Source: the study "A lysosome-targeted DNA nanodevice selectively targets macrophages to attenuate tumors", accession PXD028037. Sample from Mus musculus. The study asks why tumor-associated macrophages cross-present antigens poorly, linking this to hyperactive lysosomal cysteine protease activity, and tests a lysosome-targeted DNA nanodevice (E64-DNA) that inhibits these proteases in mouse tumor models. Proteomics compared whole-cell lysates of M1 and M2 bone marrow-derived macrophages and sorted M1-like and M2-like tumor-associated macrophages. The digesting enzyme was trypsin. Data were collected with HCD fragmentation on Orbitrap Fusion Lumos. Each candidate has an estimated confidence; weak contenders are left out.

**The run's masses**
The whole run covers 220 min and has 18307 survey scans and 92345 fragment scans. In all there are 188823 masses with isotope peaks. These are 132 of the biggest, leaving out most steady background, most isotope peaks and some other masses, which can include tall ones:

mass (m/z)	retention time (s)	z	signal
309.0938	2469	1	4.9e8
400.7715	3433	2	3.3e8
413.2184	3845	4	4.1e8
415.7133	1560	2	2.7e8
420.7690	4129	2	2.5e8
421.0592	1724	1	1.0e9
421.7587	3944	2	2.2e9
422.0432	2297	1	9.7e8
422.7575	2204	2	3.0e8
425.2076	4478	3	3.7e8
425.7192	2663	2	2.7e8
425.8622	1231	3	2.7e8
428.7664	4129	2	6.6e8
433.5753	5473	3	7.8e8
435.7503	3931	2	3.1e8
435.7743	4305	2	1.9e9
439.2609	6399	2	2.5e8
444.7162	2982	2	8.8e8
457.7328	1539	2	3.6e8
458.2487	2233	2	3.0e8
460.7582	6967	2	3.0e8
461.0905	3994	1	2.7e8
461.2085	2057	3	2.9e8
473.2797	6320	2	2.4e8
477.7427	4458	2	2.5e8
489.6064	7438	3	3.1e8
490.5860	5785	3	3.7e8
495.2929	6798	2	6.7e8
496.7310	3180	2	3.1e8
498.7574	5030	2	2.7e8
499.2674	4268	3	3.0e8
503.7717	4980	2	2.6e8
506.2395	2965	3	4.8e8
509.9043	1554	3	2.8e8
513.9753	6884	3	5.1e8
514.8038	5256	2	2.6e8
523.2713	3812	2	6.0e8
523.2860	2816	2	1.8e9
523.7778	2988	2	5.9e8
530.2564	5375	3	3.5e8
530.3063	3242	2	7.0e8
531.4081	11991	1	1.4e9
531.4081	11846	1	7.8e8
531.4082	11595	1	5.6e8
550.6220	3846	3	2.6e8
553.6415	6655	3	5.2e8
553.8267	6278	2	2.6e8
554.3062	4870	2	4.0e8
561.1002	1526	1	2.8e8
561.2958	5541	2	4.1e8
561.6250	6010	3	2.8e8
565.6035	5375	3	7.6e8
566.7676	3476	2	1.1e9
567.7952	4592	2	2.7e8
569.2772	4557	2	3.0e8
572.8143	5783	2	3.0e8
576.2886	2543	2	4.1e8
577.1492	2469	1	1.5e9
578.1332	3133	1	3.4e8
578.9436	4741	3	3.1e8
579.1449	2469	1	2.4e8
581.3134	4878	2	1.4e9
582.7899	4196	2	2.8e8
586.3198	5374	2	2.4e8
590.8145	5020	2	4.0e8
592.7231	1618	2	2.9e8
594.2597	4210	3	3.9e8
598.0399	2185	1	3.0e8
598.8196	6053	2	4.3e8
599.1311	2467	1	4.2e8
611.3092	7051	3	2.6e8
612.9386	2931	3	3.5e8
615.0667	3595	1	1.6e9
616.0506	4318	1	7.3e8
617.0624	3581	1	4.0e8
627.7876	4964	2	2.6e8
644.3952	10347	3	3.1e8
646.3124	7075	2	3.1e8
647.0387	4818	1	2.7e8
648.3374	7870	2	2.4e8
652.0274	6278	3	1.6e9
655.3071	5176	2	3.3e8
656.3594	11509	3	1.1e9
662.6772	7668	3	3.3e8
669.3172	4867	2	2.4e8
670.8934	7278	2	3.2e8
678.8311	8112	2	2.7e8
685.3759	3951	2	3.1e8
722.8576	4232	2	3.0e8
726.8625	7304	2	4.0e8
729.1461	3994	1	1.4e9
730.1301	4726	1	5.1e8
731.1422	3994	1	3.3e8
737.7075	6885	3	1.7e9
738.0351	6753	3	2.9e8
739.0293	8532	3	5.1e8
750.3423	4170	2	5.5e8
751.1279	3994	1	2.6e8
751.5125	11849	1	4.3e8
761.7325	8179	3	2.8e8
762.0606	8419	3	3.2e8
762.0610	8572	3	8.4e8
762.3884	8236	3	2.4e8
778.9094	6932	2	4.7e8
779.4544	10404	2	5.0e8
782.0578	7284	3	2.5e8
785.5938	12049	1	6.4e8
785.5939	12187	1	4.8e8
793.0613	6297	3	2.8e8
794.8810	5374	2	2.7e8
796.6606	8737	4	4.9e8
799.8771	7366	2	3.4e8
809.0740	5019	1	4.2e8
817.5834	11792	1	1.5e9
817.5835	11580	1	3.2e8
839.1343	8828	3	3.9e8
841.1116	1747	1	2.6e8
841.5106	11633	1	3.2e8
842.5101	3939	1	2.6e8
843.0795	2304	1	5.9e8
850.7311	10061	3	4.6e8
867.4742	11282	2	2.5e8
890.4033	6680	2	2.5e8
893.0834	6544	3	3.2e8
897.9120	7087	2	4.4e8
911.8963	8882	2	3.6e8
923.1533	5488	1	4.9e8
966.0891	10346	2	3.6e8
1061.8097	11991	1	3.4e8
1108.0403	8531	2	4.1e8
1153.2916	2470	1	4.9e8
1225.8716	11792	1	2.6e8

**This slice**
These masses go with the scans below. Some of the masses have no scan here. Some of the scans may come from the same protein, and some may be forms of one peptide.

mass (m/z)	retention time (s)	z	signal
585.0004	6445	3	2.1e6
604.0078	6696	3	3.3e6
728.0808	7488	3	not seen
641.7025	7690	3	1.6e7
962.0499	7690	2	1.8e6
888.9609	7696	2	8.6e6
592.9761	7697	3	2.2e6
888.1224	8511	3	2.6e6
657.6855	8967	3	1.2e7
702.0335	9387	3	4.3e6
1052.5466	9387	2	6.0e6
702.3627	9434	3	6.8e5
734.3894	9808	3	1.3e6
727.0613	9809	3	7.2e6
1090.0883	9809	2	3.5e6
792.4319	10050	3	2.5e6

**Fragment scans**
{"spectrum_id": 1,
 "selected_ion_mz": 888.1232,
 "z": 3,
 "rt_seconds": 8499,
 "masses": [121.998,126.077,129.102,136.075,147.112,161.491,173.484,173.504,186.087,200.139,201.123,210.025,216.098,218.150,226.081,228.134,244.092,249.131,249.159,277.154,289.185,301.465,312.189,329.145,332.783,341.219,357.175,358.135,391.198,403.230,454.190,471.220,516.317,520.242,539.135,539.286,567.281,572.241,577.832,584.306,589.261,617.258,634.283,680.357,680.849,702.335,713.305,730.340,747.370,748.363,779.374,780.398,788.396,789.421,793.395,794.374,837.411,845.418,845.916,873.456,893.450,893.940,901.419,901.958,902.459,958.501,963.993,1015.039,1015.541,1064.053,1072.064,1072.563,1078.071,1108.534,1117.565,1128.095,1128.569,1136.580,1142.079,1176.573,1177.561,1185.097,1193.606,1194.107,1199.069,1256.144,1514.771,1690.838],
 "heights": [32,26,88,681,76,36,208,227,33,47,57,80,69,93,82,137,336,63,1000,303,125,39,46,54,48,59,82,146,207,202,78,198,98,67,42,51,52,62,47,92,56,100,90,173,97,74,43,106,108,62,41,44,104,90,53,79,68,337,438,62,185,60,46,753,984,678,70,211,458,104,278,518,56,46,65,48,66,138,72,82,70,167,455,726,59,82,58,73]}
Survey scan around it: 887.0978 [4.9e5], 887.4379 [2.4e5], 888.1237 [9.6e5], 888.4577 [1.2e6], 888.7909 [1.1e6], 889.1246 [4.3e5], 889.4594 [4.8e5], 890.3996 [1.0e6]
What each peak is: 129.102 = y1-H2O | 136.075 = immonium Y | 147.112 = y1 | 186.087 = NA internal | 200.139 = y2-H2O | 201.123 = y2-NH3 | 216.098 = NT internal | 218.150 = y2 | 226.081 = NE-H2O internal | 228.134 = IN internal | 244.092 = NE internal | 249.159 = a2 | 277.154 = b2 | 289.185 = y3 | 341.219 = NLI internal | 357.175 = INE internal | 358.135 = NEN internal | 391.198 = b3 | 403.230 = y4 | 471.220 = INEN internal | 516.317 = y5 | 520.242 = b4 | 617.258 = b5-NH3 | 634.283 = b5 | 680.357 = y12²⁺ | 730.340 = b6-NH3 | 747.370 = b6 | 788.396 = y14²⁺ | 789.421 = y7 | 845.418 = y15²⁺ | 845.916 = y15²⁺ 13C | 893.450 = y16-NH3²⁺ | 901.958 = y16²⁺ | 902.459 = y16²⁺ 13C | 958.501 = y17²⁺ | 1015.039 = y18²⁺ | 1015.541 = y18²⁺ 13C | 1072.064 = y19²⁺ | 1072.563 = y19²⁺ 13C | 1117.565 = y10 | 1136.580 = y20²⁺ | 1185.097 = y21-NH3²⁺ | 1193.606 = y21²⁺ | 1194.107 = y21²⁺ 13C
Candidate: YINENLIINTDELGRDC(+57.02)LINAAK [0.99]
Protein: T-complex protein 1 subunit alpha (Tcp1, P11983)

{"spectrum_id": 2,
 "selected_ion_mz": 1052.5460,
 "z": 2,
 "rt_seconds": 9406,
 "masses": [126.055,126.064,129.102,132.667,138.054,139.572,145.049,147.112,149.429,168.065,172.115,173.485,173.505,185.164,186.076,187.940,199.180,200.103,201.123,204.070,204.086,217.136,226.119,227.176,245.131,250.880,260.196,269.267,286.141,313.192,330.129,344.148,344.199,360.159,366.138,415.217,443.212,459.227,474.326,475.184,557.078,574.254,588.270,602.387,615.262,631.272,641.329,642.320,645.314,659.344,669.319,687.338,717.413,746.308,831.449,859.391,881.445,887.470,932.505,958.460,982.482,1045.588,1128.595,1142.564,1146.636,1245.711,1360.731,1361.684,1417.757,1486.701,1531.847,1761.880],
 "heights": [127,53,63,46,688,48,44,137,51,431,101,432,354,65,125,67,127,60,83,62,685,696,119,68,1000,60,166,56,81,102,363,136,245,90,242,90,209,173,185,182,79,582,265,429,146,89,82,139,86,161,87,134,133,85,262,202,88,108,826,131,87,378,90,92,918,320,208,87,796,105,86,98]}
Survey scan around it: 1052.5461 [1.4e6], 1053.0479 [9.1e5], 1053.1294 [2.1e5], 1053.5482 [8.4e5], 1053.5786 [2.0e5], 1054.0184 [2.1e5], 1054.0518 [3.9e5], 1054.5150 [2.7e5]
What each peak is: 129.102 = y1-H2O | 147.112 = y1 | 199.180 = IL-CO internal | 201.123 = VT internal | 217.136 = a2 | 227.176 = IL internal | 245.131 = b2 | 260.196 = y2 | 286.141 = DIG internal | 330.129 = VDD internal | 344.148 = DDI internal | 344.199 = b3 | 443.212 = LVDD internal | 459.227 = b4 | 474.326 = y4 | 574.254 = b5 | 602.387 = y6 | 659.344 = a6 | 669.319 = b6-H2O | 687.338 = b6 | 717.413 = y7 | 831.449 = y8 | 859.391 = b8 | 932.505 = y9 | 958.460 = b9 | 1045.588 = y10 | 1146.636 = y11 | 1245.711 = y12 | 1360.731 = y13 | 1417.757 = y14
Candidate: MLVDDIGDVTITNDGATILK [0.99]
Protein: T-complex protein 1 subunit alpha (Tcp1, P11983)

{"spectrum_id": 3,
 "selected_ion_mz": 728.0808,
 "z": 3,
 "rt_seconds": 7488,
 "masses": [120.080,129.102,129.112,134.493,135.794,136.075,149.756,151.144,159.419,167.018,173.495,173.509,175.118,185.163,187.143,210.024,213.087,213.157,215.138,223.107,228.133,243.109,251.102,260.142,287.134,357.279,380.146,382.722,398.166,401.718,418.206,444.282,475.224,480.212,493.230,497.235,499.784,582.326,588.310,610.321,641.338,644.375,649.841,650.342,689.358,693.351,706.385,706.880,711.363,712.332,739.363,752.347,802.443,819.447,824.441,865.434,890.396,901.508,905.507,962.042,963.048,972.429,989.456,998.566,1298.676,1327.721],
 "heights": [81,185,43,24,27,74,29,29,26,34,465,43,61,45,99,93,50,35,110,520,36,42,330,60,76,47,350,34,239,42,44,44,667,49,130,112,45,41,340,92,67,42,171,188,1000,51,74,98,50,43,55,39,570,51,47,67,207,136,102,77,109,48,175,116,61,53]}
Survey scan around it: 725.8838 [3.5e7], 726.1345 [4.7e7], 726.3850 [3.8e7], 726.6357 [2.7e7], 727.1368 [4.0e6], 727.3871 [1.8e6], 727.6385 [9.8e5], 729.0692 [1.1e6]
What each peak is: 129.112 = immonium R | 175.118 = y1 | 260.142 = b2 | 499.784 = y8²⁺ | 644.375 = y5 | 901.508 = y7 | 905.507 = y16²⁺ | 962.042 = y17²⁺ | 998.566 = y8 | 1327.721 = y11
Candidate: MKLGVQVVITDPEKLDQIR [0.90]
Protein: T-complex protein 1 subunit alpha (Tcp1, P11983)

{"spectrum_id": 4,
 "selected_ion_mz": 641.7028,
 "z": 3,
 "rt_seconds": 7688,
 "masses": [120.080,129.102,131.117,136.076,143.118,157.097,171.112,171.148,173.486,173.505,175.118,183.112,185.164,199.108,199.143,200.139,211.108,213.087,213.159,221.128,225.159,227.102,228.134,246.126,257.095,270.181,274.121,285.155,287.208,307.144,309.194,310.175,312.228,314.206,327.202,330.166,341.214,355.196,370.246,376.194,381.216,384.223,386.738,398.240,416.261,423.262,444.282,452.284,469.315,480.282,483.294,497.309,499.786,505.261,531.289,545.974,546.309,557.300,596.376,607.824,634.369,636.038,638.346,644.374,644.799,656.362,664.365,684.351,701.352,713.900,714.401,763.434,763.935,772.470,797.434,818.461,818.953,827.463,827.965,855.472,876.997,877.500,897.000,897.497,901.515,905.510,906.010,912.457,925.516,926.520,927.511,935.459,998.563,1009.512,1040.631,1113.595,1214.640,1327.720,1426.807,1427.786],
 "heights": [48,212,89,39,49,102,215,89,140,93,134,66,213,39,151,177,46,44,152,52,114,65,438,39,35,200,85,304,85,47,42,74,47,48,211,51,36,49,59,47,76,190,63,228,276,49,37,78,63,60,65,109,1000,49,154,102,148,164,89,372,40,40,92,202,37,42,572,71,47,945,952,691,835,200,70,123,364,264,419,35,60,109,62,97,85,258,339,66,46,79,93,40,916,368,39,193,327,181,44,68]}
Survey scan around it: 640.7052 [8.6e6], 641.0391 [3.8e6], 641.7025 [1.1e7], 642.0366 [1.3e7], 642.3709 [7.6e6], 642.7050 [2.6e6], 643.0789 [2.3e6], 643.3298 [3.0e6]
Relative to scan 3, this peptide measures about 259.13 Da lighter. The peaks in common include that scan's y1, y5, y7, y8, y8²⁺, y11 and y16²⁺.
What each peak is: 129.102 = GV-CO internal | 143.118 = a2 | 157.097 = GV internal | 171.112 = b2 | 171.148 = VV-CO internal | 175.118 = y1 | 185.164 = VI-CO internal | 199.108 = PE-CO internal | 199.143 = VV internal | 200.139 = VQ-CO internal | 213.087 = DP internal | 213.159 = VI internal | 227.102 = PE internal | 228.134 = VQ internal | 270.181 = b3 | 285.155 = GVQ internal | 312.228 = VVI internal | 314.206 = VIT internal | 327.202 = VQV internal | 330.166 = ITD internal | 355.196 = PEK internal | 370.246 = a4 | 381.216 = b4-NH3 | 384.223 = GVQV internal | 386.738 = y6²⁺ | 398.240 = b4 | 416.261 = y3 | 469.315 = a5 | 480.282 = b5-NH3 | 497.309 = b5 | 499.786 = y8²⁺ | 531.289 = y4 | 557.300 = y9²⁺ | 596.376 = b6 | 607.824 = y10²⁺ | 644.374 = y5 | 664.365 = y11²⁺ | 713.900 = y12²⁺ | 714.401 = y12²⁺ 13C | 763.434 = y13²⁺ | 763.935 = y13²⁺ 13C | 772.470 = y6 | 818.953 = y14-NH3²⁺ | 827.463 = y14²⁺ | 827.965 = y14²⁺ 13C | 876.997 = y15²⁺ | 877.500 = y15²⁺ 13C | 897.000 = y16-NH3²⁺ | 897.497 = y16-NH3²⁺ 13C | 901.515 = y7 | 905.510 = y16²⁺ | 906.010 = y16²⁺ 13C | 998.563 = y8 | 1113.595 = y9 | 1214.640 = y10 | 1327.720 = y11
Candidate: LGVQVVITDPEKLDQIR [0.99]
Protein: T-complex protein 1 subunit alpha (Tcp1, P11983)

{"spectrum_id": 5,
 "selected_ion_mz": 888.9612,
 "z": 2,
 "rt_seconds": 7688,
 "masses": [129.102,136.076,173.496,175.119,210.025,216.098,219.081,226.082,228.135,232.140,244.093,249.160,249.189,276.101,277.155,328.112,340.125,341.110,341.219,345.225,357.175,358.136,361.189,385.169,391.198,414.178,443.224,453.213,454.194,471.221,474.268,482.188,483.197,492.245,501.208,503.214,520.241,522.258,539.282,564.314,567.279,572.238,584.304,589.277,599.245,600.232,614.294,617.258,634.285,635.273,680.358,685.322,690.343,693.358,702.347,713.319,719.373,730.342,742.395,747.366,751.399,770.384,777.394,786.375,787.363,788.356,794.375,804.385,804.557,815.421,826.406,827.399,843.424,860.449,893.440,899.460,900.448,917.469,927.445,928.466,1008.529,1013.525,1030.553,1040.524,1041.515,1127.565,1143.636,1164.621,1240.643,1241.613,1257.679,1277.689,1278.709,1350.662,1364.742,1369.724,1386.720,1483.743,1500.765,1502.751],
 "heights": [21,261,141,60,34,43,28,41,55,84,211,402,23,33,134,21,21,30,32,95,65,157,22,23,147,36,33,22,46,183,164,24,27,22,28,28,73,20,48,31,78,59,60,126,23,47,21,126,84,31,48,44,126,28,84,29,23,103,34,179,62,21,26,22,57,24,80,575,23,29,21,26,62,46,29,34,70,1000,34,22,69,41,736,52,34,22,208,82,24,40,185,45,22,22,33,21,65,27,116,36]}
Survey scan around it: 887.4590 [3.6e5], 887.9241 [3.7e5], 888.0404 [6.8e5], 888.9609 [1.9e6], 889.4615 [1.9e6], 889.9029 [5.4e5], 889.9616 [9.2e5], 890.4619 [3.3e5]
Against scan 1, this peptide measures about 885.44 Da lighter. The peaks in common include that scan's b2, b3, b4, b5 and b6.
What each peak is: 136.076 = immonium Y | 175.119 = y1 | 216.098 = NT internal | 226.082 = NE-H2O internal | 228.135 = IN internal | 232.140 = y2 | 244.093 = NE internal | 249.160 = a2 | 277.155 = b2 | 340.125 = NEN-H2O internal | 341.219 = NLI internal | 345.225 = y3 | 357.175 = INE internal | 358.136 = NEN internal | 391.198 = b3 | 471.221 = INEN internal | 474.268 = y4 | 492.245 = a4 | 503.214 = b4-NH3 | 520.241 = b4 | 617.258 = b5-NH3 | 634.285 = b5 | 690.343 = y6 | 719.373 = a6 | 730.342 = b6-NH3 | 747.366 = b6 | 786.375 = y7-H2O | 787.363 = y7-NH3 | 804.385 = y7 | 843.424 = b7-NH3 | 860.449 = b7 | 899.460 = y8-H2O | 900.448 = y8-NH3 | 917.469 = y8 | 1013.525 = y9-NH3 | 1030.553 = y9 | 1143.636 = y10 | 1240.643 = y11-NH3 | 1257.679 = y11 | 1386.720 = y12 | 1483.743 = y13-NH3 | 1500.765 = y13
Candidate: YINENLIINTDELGR [0.99]
Protein: T-complex protein 1 subunit alpha (Tcp1, P11983)

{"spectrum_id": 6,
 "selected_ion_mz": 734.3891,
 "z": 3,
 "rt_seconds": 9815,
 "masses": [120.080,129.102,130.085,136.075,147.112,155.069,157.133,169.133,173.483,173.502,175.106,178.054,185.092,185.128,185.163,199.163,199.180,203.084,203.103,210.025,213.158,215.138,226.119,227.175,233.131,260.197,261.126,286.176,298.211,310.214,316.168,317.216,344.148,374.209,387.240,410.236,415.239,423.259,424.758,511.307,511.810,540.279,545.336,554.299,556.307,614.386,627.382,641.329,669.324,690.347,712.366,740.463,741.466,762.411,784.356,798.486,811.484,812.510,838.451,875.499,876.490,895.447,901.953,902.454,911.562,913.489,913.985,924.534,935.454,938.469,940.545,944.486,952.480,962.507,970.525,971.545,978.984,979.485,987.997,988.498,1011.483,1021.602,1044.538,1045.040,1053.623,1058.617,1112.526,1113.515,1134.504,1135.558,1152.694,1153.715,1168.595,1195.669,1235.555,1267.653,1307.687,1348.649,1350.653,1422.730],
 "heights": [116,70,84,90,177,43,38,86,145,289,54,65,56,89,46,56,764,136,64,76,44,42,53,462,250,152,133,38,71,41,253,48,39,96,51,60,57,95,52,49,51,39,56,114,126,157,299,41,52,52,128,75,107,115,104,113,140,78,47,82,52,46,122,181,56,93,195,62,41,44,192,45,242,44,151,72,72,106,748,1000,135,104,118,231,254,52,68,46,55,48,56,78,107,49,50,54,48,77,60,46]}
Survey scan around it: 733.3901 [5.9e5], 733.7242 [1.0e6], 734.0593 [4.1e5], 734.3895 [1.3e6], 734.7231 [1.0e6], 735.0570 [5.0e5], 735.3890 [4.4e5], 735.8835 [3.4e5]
What each peak is: none made
Candidate: unassigned

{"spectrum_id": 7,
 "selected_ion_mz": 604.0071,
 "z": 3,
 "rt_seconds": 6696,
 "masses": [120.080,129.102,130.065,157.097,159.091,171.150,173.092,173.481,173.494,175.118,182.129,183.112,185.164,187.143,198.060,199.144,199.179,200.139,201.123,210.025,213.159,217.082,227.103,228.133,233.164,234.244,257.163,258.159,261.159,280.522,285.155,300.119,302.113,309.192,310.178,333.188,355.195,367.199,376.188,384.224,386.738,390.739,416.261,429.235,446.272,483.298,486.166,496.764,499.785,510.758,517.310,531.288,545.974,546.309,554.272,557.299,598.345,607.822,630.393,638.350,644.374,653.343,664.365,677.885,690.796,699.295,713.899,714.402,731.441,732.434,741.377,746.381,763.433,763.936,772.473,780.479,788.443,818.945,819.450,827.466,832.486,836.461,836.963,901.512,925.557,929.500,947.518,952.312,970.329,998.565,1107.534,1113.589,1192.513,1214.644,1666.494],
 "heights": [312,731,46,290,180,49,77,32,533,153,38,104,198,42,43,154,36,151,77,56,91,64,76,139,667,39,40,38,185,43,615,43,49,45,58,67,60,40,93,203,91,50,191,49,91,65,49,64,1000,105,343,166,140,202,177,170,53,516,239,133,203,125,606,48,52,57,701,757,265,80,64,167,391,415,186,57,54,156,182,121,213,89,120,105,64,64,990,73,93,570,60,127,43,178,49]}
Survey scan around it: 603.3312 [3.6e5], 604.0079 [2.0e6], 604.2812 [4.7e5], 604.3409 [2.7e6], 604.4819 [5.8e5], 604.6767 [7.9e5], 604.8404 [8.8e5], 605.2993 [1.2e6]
Against scan 4, the neutral mass is about 113.09 Da lighter. Recurring here: that scan's y9, y9²⁺, y10, y10²⁺, y11²⁺, y12²⁺, y13²⁺ and y14²⁺. Shifted by that mass: that scan's b3 to 157.097 (b2 here), b4 to 285.155 (b3 here), b5 to 384.224 (b4 here), b6 to 483.298 (b5 here).
What each peak is: 129.102 = a2 | 157.097 = b2 | 171.150 = VV-CO internal | 175.118 = y1 | 185.164 = VI-CO internal | 199.144 = VV internal | 200.139 = VQ-CO internal | 213.159 = VI internal | 217.082 = TD internal | 227.103 = PE internal | 228.133 = VQ internal | 257.163 = a3 | 285.155 = b3 | 355.195 = PEK internal | 367.199 = b4-NH3 | 384.224 = b4 | 386.738 = y6²⁺ | 416.261 = y3 | 429.235 = VITD internal | 483.298 = b5 | 499.785 = y8²⁺ | 531.288 = y4 | 557.299 = y9²⁺ | 607.822 = y10²⁺ | 644.374 = y5 | 664.365 = y11²⁺ | 713.899 = y12²⁺ | 714.402 = y12²⁺ 13C | 763.433 = y13²⁺ | 763.936 = y13²⁺ 13C | 772.473 = y6 | 818.945 = y14-NH3²⁺ | 819.450 = y14-NH3²⁺ 13C | 827.466 = y14²⁺ | 901.512 = y7 | 998.565 = y8 | 1113.589 = y9 | 1214.644 = y10
Candidate: GVQVVITDPEKLDQIR [0.99]
Protein: T-complex protein 1 subunit alpha (Tcp1, P11983)

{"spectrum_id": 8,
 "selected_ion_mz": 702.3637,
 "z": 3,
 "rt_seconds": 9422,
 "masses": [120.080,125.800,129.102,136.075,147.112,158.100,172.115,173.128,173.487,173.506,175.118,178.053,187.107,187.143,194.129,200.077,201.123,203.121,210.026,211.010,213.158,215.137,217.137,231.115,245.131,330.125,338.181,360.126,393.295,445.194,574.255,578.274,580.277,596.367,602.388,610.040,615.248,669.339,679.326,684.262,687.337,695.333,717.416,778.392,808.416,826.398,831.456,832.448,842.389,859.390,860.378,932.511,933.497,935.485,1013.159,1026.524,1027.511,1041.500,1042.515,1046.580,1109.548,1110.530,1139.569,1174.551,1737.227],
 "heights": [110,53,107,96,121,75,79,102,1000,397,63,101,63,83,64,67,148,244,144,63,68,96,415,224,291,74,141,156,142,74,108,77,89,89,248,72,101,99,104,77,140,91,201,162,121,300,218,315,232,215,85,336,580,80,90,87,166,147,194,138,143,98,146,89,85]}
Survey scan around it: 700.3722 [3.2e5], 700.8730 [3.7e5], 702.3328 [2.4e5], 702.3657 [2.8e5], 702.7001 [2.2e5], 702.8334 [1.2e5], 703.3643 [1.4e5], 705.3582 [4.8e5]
Compared with scan 2, the neutral mass is about 0.99 Da heavier. Shared peaks include scan 2's b2, b5, b6, b8, y1, y6 and y7. Shifted by that mass: scan 2's y8 to 832.448, y9 to 933.497, y10 to 1046.580.
What each peak is: 129.102 = y1-H2O | 147.112 = y1 | 187.143 = y3²⁺ | 217.137 = a2 | 245.131 = b2 | 445.194 = ITN(+0.98)D internal | 574.255 = b5 | 602.388 = y6 | 669.339 = b6-H2O | 687.337 = b6 | 717.416 = y7 | 832.448 = y8 | 859.390 = b8 | 933.497 = y9 | 1041.500 = b10-H2O | 1046.580 = y10
Candidate: MLVDDIGDVTITN(+0.98)DGATILK [0.95]
Protein: T-complex protein 1 subunit alpha (Tcp1, P11983)

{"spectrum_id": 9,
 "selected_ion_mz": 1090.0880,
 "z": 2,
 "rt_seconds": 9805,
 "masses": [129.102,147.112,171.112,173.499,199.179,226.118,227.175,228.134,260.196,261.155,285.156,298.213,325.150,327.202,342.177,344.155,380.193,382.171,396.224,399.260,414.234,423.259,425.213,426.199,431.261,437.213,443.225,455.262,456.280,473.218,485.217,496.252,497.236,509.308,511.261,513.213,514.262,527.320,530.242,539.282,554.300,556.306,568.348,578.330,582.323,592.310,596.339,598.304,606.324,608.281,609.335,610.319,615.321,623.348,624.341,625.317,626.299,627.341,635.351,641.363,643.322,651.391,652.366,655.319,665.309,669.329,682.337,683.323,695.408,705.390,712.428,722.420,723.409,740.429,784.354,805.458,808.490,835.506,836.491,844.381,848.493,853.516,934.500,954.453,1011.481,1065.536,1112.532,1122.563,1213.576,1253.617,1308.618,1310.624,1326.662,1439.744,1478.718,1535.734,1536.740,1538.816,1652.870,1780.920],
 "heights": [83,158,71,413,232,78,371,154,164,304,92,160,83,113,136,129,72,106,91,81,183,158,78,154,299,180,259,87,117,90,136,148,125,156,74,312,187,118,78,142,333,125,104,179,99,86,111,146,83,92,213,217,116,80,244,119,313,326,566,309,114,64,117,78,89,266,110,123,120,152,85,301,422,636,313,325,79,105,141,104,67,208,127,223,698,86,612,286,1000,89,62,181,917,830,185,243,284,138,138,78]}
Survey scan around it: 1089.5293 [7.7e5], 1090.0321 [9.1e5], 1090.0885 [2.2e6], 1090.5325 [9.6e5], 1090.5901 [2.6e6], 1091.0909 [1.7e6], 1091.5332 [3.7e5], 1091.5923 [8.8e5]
What each peak is: 129.102 = y1-H2O | 147.112 = y1 | 199.179 = a2 | 227.175 = b2 | 260.196 = y2 | 285.156 = ANV internal | 298.213 = b3 | 327.202 = NVI internal | 342.177 = GANV internal | 344.155 = TGAN internal | 399.260 = b4 | 423.259 = y3 | 456.280 = b5 | 509.308 = b6-H2O | 527.320 = b6 | 554.300 = y4 | 623.348 = b7-H2O | 624.341 = b7-NH3 | 641.363 = b7 | 655.319 = y12-NH3²⁺ | 669.329 = y5 | 722.420 = b8-H2O | 723.409 = b8-NH3 | 740.429 = b8 | 784.354 = y6 | 835.506 = b9-H2O | 836.491 = b9-NH3 | 853.516 = b9 | 954.453 = y8 | 1011.481 = y9 | 1112.532 = y10 | 1213.576 = y11 | 1326.662 = y12 | 1439.744 = y13 | 1538.816 = y14 | 1652.870 = y15 | 1780.920 = y17
Candidate: ILATGANVILTTGGIDDMYLK [0.99]
Protein: T-complex protein 1 subunit alpha (Tcp1, P11983)
Likely interfering peptide: GIGMGNLGPAGMGMEGIGFGINK (2+, m/z 1089.53): 171.112 = b2 | 228.134 = b3 | 261.155 = y2 | 431.261 = y4 | 530.242 = b6 | 578.330 = y5 | 635.351 = y6 | 643.322 = b7 | 805.458 = y8 | 934.500 = y9 | 1065.536 = y10 | 1122.563 = y11 | 1310.624 = y13 | 1478.718 = y15 | 1535.734 = y16

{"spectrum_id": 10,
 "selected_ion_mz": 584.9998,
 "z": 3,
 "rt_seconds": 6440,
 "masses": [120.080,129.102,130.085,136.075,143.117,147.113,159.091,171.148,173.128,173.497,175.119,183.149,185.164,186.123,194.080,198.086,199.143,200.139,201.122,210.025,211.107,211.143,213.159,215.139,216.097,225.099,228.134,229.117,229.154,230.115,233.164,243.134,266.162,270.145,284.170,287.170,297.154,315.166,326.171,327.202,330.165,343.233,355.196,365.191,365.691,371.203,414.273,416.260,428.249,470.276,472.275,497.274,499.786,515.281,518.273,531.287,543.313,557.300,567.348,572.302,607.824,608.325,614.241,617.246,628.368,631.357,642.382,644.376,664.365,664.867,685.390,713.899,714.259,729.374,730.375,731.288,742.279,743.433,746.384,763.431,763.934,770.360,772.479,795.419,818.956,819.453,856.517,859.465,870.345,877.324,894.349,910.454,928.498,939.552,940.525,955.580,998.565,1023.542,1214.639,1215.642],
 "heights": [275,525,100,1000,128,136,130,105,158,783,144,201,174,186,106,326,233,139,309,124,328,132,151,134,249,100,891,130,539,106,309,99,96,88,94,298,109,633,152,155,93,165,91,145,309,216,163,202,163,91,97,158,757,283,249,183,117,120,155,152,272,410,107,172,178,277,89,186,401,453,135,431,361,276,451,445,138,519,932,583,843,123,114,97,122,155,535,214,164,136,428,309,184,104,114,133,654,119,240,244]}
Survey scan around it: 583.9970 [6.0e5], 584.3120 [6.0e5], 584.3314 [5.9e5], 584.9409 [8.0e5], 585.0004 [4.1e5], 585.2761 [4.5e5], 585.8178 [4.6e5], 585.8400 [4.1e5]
Relative to scan 7, the neutral mass is about 57.02 Da lighter. Shared peaks include that scan's y8, y8²⁺, y9²⁺, y10, y10²⁺, y11²⁺, y12²⁺ and y13²⁺. Moved by the same mass: scan 7's b3 to 228.134 (b2 here), b4 to 327.202 (b3 here).
What each peak is: 175.119 = y1 | 200.139 = a2 | 211.107 = b2-NH3 | 228.134 = b2 | 327.202 = b3 | 330.165 = ITD internal | 355.196 = PEK internal | 416.260 = y3 | 499.786 = y8²⁺ | 531.287 = y4 | 557.300 = y9²⁺ | 607.824 = y10²⁺ | 644.376 = y5 | 664.365 = y11²⁺ | 664.867 = y11²⁺ 13C | 713.899 = y12²⁺ | 763.431 = y13²⁺ | 763.934 = y13²⁺ 13C | 772.479 = y6 | 818.956 = y14-NH3²⁺ | 819.453 = y14-NH3²⁺ 13C | 998.565 = y8 | 1214.639 = y10 | 1215.642 = y10 13C
Candidate: VQVVITDPEKLDQIR [0.99]
Protein: T-complex protein 1 subunit alpha (Tcp1, P11983)

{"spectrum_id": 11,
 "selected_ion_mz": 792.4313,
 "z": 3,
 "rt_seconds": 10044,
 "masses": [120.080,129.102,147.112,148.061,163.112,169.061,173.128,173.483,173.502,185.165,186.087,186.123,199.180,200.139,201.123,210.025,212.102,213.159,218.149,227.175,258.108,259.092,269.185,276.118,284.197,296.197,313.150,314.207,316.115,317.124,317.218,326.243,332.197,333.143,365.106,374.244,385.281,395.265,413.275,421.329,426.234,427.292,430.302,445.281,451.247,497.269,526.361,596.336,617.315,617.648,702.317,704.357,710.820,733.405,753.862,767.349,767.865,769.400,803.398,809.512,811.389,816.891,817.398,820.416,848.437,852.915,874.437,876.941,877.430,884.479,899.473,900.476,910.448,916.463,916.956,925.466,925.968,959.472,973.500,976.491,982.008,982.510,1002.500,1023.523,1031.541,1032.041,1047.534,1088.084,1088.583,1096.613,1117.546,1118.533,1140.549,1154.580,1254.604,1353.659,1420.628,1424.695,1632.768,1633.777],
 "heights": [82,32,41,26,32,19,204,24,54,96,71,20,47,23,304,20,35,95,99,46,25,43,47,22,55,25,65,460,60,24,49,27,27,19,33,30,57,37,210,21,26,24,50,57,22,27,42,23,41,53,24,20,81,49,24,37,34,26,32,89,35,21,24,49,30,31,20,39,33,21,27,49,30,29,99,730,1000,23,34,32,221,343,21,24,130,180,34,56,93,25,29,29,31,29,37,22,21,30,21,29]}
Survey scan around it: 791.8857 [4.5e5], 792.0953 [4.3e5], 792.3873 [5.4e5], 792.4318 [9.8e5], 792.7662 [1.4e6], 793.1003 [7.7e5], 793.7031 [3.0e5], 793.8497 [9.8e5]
What each peak is: none made
Candidate: not identified

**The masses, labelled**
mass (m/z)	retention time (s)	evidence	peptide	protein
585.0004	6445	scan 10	VQVVITDPEKLDQIR	Tcp1
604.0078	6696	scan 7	GVQVVITDPEKLDQIR	Tcp1
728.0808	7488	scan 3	MKLGVQVVITDPEKLDQIR	Tcp1
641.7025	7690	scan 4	LGVQVVITDPEKLDQIR	Tcp1
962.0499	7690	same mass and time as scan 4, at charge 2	LGVQVVITDPEKLDQIR	Tcp1
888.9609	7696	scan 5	YINENLIINTDELGR	Tcp1
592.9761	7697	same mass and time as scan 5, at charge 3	YINENLIINTDELGR	Tcp1
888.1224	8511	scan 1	YINENLIINTDELGRDC(+57.02)LINAAK	Tcp1
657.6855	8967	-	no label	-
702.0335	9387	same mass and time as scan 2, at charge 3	MLVDDIGDVTITNDGATILK	Tcp1
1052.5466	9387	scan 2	MLVDDIGDVTITNDGATILK	Tcp1
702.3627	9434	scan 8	MLVDDIGDVTITN(+0.98)DGATILK	Tcp1
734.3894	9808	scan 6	no label	-
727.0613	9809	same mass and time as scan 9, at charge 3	ILATGANVILTTGGIDDMYLK	Tcp1
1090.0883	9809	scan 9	ILATGANVILTTGGIDDMYLK	Tcp1
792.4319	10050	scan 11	no label	-

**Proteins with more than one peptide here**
- Scans 1, 2, 3, 4, 5, 7, 8, 9 and 10: 8 peptides of T-complex protein 1 subunit alpha (Tcp1, P11983). These scans cover residues 44-63, 131-153, 246-264 and 278-298 of its 556 residues.